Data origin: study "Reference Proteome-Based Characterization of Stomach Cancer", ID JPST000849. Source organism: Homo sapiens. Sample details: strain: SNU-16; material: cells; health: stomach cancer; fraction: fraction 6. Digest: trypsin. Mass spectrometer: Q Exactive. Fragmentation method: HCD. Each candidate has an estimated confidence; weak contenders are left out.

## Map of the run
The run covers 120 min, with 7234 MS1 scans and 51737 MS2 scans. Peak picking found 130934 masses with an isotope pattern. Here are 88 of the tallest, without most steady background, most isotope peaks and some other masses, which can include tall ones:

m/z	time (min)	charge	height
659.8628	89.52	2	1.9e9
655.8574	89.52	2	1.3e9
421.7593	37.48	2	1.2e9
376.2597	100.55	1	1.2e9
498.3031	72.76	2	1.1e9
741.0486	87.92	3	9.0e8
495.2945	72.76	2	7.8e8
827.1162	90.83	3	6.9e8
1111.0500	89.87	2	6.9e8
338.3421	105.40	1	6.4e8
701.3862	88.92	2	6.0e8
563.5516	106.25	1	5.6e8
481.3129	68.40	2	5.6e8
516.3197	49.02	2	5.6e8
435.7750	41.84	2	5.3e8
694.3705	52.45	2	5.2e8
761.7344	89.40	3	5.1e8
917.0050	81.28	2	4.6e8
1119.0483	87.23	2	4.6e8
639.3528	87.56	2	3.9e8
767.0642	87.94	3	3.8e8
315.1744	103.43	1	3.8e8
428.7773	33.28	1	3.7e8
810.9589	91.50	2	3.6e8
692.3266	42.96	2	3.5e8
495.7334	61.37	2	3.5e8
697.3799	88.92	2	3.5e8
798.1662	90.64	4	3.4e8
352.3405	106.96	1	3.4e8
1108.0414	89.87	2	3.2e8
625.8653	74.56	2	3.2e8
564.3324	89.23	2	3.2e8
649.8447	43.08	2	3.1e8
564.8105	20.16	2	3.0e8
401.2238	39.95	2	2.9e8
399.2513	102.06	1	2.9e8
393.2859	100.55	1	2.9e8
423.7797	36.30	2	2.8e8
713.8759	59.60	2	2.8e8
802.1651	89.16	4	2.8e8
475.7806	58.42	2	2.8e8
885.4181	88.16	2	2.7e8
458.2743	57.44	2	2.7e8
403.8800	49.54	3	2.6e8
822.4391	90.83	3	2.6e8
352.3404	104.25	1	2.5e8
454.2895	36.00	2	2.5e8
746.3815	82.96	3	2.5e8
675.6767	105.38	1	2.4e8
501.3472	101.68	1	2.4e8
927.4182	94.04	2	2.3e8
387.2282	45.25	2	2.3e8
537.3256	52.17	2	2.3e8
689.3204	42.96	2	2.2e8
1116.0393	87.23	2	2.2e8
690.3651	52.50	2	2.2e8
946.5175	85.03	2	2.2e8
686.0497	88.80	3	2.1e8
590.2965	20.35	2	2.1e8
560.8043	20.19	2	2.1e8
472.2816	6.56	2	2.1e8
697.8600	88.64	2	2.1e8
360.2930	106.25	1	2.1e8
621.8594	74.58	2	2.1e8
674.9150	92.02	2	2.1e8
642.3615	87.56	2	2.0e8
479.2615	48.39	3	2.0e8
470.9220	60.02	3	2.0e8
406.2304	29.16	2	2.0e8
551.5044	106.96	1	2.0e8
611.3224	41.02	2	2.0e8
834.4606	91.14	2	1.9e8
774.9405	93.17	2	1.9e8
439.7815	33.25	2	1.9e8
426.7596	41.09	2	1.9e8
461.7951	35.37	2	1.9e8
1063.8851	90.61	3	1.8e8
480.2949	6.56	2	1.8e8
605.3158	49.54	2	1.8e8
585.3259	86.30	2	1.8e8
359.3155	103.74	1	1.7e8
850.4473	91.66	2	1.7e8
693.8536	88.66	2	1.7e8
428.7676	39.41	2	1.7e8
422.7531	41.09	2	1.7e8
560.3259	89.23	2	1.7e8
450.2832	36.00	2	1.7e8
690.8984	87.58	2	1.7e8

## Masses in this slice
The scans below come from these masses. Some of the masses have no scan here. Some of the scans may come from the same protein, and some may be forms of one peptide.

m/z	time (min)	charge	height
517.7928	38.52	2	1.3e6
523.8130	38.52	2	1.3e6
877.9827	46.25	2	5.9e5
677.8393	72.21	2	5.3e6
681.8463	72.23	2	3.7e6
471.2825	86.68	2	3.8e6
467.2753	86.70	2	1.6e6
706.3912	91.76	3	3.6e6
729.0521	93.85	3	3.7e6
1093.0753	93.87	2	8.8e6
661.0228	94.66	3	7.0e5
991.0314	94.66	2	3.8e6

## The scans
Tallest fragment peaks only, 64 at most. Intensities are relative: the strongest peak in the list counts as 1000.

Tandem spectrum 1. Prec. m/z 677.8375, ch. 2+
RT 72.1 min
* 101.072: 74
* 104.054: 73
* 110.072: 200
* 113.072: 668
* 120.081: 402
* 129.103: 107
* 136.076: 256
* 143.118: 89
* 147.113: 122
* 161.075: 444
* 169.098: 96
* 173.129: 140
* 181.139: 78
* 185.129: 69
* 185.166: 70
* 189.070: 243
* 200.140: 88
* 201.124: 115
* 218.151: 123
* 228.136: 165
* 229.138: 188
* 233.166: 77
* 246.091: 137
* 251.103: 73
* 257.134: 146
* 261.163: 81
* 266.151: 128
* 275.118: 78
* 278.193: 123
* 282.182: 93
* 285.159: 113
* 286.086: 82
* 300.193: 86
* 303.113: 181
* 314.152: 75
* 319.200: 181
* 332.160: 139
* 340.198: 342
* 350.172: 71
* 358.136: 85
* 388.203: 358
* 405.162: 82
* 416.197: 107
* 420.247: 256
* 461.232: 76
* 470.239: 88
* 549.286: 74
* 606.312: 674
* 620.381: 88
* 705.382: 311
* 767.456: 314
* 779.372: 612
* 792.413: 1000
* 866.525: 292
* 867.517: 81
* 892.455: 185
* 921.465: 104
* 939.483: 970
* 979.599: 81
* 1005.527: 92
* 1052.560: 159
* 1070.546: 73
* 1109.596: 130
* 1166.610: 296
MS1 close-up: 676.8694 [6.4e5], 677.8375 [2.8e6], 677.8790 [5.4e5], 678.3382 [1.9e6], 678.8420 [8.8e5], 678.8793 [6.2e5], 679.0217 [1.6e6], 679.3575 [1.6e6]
Sequence: GMGGLFSVGETTAK
Match confidence: confident, 99%
Also possible: none in contention
Protein: Mitochondrial inner membrane m-AAA protease component AFG3L2 (AFG3L2, Q9Y4W6)
Peak assignments:
147.113: y1
218.151: y2
319.200: y3
420.247: y4
549.286: y5
606.312: y6
705.382: y7
792.413: y8
939.483: y9
1052.560: y10
1109.596: y11
1166.610: y12
189.070: b2
246.091: b3
303.113: b4
416.197: b5
129.103: y1-H2O
200.140: y2-H2O
201.124: y2-NH3
921.465: y9-H2O
161.075: a2
275.118: a4
388.203: a5
228.136: internal GGL
233.166: internal LF-CO
261.163: internal LF
104.054: M immonium
120.081: F immonium

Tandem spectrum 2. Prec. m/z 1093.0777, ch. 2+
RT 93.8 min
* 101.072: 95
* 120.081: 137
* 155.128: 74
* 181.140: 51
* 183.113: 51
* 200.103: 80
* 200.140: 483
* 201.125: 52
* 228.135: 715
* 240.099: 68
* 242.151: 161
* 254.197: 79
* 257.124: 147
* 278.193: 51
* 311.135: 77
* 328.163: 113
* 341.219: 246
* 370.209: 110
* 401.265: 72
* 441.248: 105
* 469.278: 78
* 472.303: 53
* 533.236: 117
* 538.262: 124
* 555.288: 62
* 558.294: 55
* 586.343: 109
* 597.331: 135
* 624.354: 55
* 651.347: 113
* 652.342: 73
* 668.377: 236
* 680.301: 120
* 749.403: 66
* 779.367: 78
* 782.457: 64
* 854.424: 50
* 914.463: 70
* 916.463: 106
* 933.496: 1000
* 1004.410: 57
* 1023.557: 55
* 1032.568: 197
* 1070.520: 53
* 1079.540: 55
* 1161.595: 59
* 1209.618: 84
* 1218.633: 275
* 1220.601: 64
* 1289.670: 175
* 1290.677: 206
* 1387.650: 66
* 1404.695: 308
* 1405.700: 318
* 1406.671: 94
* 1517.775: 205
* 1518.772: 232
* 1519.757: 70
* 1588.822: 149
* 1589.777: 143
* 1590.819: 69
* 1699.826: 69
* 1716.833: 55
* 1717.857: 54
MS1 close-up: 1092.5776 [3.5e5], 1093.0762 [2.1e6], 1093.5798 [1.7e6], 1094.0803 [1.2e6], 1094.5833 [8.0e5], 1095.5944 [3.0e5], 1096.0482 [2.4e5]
Sequence: NIIQQAIDAGEVPSYNAFVK[+8.0142]
Match confidence: confident, 99%
Also possible: none in contention
Protein: DnaJ homolog subfamily C member 9 (DNAJC9, Q8WXX5)
Peak assignments:
155.128: y1
254.197: y2
401.265: y3
472.303: y4
586.343: y5
749.403: y6
933.496: y8
1032.568: y9
1161.595: y10
1218.633: y11
1289.670: y12
1404.695: y13
1517.775: y14
1588.822: y15
228.135: b2
341.219: b3
469.278: b4
597.331: b5
668.377: b6
916.463: y8-NH3
1387.650: y13-NH3
1699.826: y16-NH3
914.463: y17-NH3^2
651.347: b6-NH3
200.140: a2
200.103: internal QA
242.151: internal IQ
257.124: internal QQ
328.163: internal QQA
370.209: internal IQQ
441.248: internal IQQA
533.236: internal PSYNA
101.072: Q immonium
120.081: F immonium
1290.677: y12 13C
1405.700: y13 13C
1518.772: y14 13C

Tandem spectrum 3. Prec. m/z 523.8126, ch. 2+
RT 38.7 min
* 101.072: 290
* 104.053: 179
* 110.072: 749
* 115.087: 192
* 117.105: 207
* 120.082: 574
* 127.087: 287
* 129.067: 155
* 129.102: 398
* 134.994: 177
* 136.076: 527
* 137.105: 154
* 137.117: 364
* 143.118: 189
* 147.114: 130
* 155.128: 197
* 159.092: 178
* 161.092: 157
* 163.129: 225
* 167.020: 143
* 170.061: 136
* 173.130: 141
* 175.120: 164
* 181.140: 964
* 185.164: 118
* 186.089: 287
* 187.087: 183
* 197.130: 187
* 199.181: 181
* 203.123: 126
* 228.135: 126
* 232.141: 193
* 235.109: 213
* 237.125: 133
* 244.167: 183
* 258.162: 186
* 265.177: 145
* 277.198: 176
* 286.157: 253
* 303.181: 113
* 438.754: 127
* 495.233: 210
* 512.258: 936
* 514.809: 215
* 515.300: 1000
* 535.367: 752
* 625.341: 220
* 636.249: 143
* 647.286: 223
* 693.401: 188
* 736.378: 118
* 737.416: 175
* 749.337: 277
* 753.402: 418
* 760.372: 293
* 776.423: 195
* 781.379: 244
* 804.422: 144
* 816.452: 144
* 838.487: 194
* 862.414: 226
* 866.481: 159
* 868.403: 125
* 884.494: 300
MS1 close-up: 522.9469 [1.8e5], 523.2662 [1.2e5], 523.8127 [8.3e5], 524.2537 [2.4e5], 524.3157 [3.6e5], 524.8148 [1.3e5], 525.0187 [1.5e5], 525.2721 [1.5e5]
Sequence: R[+6.0201]FSDIQIR[+6.0201]
Match confidence: confident, 99%
Also possible: none in contention
Protein: C-1-tetrahydrofolate synthase, cytoplasmic (MTHFD1, P11586)
Peak assignments:
181.140: y1
535.367: y4
737.416: y6
884.494: y7
512.258: b4
625.341: b5
753.402: b6
866.481: b7
163.129: y1-H2O
277.198: y2-NH3
495.233: b4-NH3
736.378: b6-NH3
838.487: a7
514.809: precursor-H2O^2
515.300: precursor-NH3^2
101.072: Q immonium
120.082: F immonium

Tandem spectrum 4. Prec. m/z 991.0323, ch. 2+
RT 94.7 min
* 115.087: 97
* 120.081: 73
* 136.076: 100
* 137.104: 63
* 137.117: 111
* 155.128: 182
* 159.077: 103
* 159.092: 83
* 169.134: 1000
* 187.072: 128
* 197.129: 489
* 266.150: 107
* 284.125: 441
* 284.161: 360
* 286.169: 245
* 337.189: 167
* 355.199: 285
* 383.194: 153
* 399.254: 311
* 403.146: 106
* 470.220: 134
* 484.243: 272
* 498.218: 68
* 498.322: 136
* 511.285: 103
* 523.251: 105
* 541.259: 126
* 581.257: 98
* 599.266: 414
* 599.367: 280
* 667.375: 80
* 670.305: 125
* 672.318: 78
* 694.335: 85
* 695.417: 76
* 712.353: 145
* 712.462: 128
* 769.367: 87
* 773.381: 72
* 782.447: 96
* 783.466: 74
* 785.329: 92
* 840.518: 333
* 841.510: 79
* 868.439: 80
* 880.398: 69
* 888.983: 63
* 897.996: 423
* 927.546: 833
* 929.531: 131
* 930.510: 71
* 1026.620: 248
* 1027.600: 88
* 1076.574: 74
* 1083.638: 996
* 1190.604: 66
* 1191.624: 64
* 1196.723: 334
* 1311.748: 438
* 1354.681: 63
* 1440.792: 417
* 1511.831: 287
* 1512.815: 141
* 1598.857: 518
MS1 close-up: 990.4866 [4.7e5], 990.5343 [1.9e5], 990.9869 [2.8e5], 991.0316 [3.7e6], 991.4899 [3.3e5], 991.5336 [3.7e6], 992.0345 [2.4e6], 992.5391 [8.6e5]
Sequence: GEPVSAEDLGVSGALTVLMK[+8.0142]
Match confidence: probable, 90%
Also possible: none in contention
Protein: C-1-tetrahydrofolate synthase, cytoplasmic (MTHFD1, P11586)
Peak assignments:
155.128: y1
286.169: y2
399.254: y3
498.322: y4
599.367: y5
712.462: y6
840.518: y8
927.546: y9
1026.620: y10
1083.638: y11
1196.723: y12
1311.748: y13
1440.792: y14
1511.831: y15
1598.857: y16
897.996: y18^2
187.072: b2
284.125: b3
383.194: b4
470.220: b5
541.259: b6
670.305: b7
785.329: b8
137.117: y1-H2O
888.983: y18-H2O^2
523.251: b6-H2O
880.398: b9-H2O
159.077: a2
355.199: a4
169.134: internal PV-CO
197.129: internal PV
266.150: internal PVS-H2O
284.161: internal PVS
403.146: internal SAED
484.243: internal PVSAE
599.266: internal PVSAED

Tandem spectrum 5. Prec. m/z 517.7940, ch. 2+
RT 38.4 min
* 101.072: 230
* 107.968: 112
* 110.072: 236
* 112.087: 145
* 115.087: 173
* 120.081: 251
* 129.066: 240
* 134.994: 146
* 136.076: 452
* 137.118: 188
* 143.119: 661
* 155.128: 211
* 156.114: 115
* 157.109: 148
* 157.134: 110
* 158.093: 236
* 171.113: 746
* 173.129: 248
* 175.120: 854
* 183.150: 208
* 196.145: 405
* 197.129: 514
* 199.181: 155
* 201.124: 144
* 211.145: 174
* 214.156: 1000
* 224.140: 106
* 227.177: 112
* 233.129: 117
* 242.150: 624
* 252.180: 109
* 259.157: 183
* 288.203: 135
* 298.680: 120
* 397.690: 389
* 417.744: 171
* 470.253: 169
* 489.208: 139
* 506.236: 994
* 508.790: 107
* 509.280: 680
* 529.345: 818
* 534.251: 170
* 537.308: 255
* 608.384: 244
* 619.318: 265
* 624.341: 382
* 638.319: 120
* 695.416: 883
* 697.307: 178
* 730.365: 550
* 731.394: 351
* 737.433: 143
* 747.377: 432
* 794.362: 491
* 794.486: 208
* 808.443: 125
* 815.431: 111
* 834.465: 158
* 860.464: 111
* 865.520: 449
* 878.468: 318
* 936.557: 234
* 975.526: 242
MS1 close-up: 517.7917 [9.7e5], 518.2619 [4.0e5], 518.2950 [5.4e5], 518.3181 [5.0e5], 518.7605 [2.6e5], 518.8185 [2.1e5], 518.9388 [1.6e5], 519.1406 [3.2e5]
Sequence: RFSDIQIR
Match confidence: confident, 99%
Also possible: none in contention
Protein: C-1-tetrahydrofolate synthase, cytoplasmic (MTHFD1, P11586)
Peak assignments:
175.120: y1
288.203: y2
529.345: y4
731.394: y6
878.468: y7
506.236: b4
619.318: b5
747.377: b6
860.464: b7
157.109: y1-H2O
158.093: y1-NH3
489.208: b4-NH3
508.790: precursor-H2O^2
509.280: precursor-NH3^2
101.072: Q immonium
112.087: R-NH3 immonium
120.081: F immonium

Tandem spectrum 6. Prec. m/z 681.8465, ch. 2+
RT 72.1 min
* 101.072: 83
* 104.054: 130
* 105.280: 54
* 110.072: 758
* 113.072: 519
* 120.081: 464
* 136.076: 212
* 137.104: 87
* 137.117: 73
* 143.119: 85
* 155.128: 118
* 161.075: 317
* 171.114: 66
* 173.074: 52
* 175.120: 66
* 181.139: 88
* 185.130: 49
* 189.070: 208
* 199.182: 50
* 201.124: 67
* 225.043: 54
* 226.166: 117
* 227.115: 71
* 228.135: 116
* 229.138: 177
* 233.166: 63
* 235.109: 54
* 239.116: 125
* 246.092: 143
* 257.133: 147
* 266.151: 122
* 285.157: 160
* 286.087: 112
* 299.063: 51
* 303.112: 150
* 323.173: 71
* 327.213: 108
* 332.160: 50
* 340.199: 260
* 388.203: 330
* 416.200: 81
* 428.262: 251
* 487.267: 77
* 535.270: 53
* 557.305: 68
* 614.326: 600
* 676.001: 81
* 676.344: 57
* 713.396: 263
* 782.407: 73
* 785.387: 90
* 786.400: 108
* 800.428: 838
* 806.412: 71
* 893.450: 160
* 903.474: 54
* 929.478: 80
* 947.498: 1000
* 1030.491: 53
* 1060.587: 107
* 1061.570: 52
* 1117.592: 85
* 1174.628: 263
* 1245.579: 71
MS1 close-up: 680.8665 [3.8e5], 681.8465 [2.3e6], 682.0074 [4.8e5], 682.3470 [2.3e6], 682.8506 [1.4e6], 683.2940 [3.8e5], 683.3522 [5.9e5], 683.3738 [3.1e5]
Relative to scan 1, the neutral mass is about 8.02 Da heavier. Recurring here: scan 1's b2, b3, b4 and b5. Moved by the same mass: scan 1's y1 to 155.128, y2 to 226.166, y3 to 327.213, y4 to 428.262, y5 to 557.305.
Sequence: GMGGLFSVGETTAK[+8.0142]
Match confidence: confident, 99%
Also possible: none in contention
Protein: Mitochondrial inner membrane m-AAA protease component AFG3L2 (AFG3L2, Q9Y4W6)
Peak assignments:
155.128: y1
226.166: y2
327.213: y3
428.262: y4
557.305: y5
614.326: y6
713.396: y7
800.428: y8
947.498: y9
1060.587: y10
1174.628: y12
189.070: b2
246.092: b3
303.112: b4
416.200: b5
137.117: y1-H2O
929.478: y9-H2O
161.075: a2
388.203: a5
143.119: internal GL-CO
171.114: internal GL
228.135: internal GGL
235.109: internal FS
104.054: M immonium
120.081: F immonium

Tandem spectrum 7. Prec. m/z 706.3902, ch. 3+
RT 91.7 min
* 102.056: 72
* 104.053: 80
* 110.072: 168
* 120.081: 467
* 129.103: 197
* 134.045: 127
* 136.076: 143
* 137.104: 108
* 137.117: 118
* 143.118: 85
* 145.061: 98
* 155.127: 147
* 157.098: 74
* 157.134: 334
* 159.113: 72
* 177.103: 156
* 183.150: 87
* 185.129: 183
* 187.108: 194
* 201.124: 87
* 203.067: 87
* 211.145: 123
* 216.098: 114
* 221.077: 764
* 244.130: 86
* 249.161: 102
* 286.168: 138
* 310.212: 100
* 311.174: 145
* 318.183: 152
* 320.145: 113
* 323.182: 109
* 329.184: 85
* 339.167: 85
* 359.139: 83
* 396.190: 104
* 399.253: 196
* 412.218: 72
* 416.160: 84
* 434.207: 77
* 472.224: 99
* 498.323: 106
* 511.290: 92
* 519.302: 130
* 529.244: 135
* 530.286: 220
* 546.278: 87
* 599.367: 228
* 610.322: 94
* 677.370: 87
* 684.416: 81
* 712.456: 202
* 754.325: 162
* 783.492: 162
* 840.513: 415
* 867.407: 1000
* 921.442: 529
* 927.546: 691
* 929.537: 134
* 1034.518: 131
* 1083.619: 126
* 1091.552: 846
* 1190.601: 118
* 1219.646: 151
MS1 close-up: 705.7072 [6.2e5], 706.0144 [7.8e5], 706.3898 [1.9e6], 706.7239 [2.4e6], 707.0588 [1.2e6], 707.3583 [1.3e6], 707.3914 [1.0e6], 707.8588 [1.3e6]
Against scan 4, the neutral mass is about 136.10 Da heavier. Shared peaks include scan 4's y2, y3, y4, y5, y6, y8, y9 and y11. Moved by the same mass: that scan's b4 to 519.302 (b5 here), b6 to 677.370 (b7 here), b8 to 921.442 (b9 here).
Sequence: K[+8.0142]GEPVSAEDLGVSGALTVLMK[+8.0142]
Match confidence: confident, 99%
Also possible: none in contention
Protein: C-1-tetrahydrofolate synthase, cytoplasmic (MTHFD1, P11586)
Peak assignments:
155.127: y1
286.168: y2
399.253: y3
498.323: y4
599.367: y5
712.456: y6
783.492: y7
840.513: y8
927.546: y9
1083.619: y11
323.182: b3
519.302: b5
677.370: b7
921.442: b9
1034.518: b10
1091.552: b11
546.278: b11^2
1190.601: b12
137.117: y1-H2O
216.098: internal SGA
244.130: internal GVS
329.184: internal SGAL
102.056: E immonium
104.053: M immonium

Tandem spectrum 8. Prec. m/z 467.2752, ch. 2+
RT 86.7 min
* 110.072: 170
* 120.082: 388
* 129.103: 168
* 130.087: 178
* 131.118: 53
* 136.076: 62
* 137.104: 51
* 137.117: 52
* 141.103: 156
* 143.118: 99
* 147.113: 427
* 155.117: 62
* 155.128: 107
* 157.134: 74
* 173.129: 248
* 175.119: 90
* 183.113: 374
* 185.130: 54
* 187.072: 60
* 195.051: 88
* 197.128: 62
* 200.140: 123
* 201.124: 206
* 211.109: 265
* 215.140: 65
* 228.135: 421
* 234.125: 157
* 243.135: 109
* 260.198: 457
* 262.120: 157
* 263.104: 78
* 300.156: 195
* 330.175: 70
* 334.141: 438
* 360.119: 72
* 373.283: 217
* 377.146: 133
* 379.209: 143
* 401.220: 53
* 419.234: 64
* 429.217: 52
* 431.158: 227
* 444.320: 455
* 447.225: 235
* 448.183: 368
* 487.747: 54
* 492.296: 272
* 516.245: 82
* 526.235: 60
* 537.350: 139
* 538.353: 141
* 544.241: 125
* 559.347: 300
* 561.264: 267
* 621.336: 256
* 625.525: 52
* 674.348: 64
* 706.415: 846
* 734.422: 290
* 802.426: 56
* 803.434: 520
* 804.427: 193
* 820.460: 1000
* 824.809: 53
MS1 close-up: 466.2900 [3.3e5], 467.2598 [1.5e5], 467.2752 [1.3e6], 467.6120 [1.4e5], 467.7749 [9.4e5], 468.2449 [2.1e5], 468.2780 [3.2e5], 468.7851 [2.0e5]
Sequence: INFDALLK
Match confidence: confident, 99%
Also possible: none in contention
Protein: Bax inhibitor 1 (TMBIM6, P55061)
Peak assignments:
147.113: y1
260.198: y2
373.283: y3
444.320: y4
559.347: y5
706.415: y6
820.460: y7
228.135: b2
561.264: b5
674.348: b6
129.103: y1-H2O
130.087: y1-NH3
803.434: y7-NH3
211.109: b2-NH3
544.241: b5-NH3
200.140: a2
157.134: internal AL-CO
185.130: internal AL
187.072: internal DA
234.125: internal NF-CO
262.120: internal NF
263.104: internal FD
300.156: internal DAL
334.141: internal FDA
377.146: internal NFD
447.225: internal FDAL
448.183: internal NFDA
120.082: F immonium

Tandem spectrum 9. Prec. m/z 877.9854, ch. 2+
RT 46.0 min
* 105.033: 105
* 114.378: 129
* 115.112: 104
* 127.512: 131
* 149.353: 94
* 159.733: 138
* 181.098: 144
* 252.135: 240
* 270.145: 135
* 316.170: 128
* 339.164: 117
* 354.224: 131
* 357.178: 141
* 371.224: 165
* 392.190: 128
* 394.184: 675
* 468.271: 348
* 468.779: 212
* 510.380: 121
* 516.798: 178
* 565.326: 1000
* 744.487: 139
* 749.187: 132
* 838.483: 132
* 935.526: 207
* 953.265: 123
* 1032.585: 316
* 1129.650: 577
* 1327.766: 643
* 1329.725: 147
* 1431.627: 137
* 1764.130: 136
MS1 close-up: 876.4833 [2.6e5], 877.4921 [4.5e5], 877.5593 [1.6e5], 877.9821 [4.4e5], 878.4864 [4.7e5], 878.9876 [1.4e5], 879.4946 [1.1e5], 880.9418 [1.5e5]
Sequence: SAPTAPTPPPPPPPATPR[+6.0201]
Match confidence: probable, 90%
Also possible: none in contention
Protein: Zinc finger MYM-type protein 3 (ZMYM3, Q14202)
Peak assignments:
838.483: y8
935.526: y9
468.271: y9^2
1032.585: y10
516.798: y10^2
1129.650: y11
565.326: y11^2
1327.766: y13
357.178: b4
339.164: b4-H2O
252.135: internal APT-H2O
270.145: internal APT

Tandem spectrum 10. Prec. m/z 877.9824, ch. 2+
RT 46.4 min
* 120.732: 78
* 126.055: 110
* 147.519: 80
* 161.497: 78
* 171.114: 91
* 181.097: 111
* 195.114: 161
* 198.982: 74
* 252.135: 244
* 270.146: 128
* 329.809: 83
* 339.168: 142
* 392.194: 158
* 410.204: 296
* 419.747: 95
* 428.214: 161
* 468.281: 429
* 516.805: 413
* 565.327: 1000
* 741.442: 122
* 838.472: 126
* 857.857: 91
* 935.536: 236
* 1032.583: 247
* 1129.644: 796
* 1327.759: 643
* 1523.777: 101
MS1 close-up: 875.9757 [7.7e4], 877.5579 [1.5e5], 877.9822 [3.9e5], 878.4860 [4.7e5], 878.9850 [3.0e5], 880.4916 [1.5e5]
The same precursor as scan 9 and at about the same time. Recurring here: scan 9's y8, y9, y9^2, y10, y10^2, y11, y11^2 and y13.
Sequence: SAPTAPTPPPPPPPATPR[+6.0201]
Match confidence: probable, 90%
Also possible: none in contention
Protein: Zinc finger MYM-type protein 3 (ZMYM3, Q14202)
Peak assignments:
741.442: y7
838.472: y8
935.536: y9
468.281: y9^2
1032.583: y10
516.805: y10^2
1129.644: y11
565.327: y11^2
1327.759: y13
428.214: b5
339.168: b4-H2O
410.204: b5-H2O
195.114: internal PP
252.135: internal APT-H2O
270.146: internal APT

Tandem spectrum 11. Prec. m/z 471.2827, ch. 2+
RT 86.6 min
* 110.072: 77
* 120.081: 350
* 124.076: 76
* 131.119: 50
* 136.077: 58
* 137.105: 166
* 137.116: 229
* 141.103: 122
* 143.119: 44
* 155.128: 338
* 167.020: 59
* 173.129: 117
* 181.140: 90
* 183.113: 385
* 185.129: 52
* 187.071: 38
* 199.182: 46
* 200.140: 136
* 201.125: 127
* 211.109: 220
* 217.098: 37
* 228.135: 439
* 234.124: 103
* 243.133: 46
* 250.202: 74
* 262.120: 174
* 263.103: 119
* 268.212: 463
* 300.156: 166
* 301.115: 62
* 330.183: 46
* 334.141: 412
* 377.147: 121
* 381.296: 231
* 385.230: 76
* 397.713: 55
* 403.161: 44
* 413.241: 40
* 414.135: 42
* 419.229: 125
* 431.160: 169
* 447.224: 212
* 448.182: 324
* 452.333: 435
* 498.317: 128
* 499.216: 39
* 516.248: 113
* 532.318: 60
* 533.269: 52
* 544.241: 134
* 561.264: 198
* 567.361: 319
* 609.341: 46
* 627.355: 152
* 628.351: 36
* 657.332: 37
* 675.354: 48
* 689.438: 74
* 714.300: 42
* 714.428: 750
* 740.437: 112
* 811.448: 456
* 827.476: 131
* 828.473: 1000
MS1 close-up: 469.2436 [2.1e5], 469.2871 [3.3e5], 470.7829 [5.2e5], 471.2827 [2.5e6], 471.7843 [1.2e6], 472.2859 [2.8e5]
Against scan 8, the neutral mass is about 8.01 Da heavier. The peaks in common include that scan's b2 and b5. Shifted by that mass: that scan's y1 to 155.128, y2 to 268.212, y3 to 381.296, y4 to 452.333, y5 to 567.361.
Sequence: INFDALLK[+8.0142]
Match confidence: confident, 99%
Also possible: none in contention
Protein: Bax inhibitor 1 (TMBIM6, P55061)
Peak assignments:
155.128: y1
268.212: y2
381.296: y3
452.333: y4
567.361: y5
714.428: y6
828.473: y7
228.135: b2
561.264: b5
137.116: y1-H2O
250.202: y2-H2O
811.448: y7-NH3
211.109: b2-NH3
544.241: b5-NH3
657.332: b6-NH3
200.140: a2
533.269: a5
185.129: internal AL
187.071: internal DA
234.124: internal NF-CO
262.120: internal NF
263.103: internal FD
300.156: internal DAL
334.141: internal FDA
377.147: internal NFD
413.241: internal DALL
447.224: internal FDAL
448.182: internal NFDA
120.081: F immonium

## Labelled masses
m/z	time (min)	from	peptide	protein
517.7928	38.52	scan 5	RFSDIQIR	MTHFD1
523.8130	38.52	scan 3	R[+6.0201]FSDIQIR[+6.0201]	MTHFD1
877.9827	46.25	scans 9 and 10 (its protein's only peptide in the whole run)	SAPTAPTPPPPPPPATPR[+6.0201]	ZMYM3 (rests on one peptide)
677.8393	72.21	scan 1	GMGGLFSVGETTAK	AFG3L2
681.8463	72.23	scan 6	GMGGLFSVGETTAK[+8.0142]	AFG3L2
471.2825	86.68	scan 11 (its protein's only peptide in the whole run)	INFDALLK[+8.0142]	TMBIM6 (rests on one peptide)
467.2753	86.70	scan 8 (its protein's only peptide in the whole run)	INFDALLK	TMBIM6 (rests on one peptide)
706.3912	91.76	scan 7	K[+8.0142]GEPVSAEDLGVSGALTVLMK[+8.0142]	MTHFD1
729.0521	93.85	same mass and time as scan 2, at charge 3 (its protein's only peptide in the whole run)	NIIQQAIDAGEVPSYNAFVK[+8.0142]	DNAJC9 (rests on one peptide)
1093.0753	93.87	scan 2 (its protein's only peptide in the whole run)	NIIQQAIDAGEVPSYNAFVK[+8.0142]	DNAJC9 (rests on one peptide)
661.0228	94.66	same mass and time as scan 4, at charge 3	GEPVSAEDLGVSGALTVLMK[+8.0142]	MTHFD1
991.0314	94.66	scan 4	GEPVSAEDLGVSGALTVLMK[+8.0142]	MTHFD1

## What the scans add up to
- Scans 3, 4, 5 and 7: 3 peptides of C-1-tetrahydrofolate synthase, cytoplasmic (MTHFD1, P11586). These scans cover residues 488-495 and 596-616 of its 935 residues.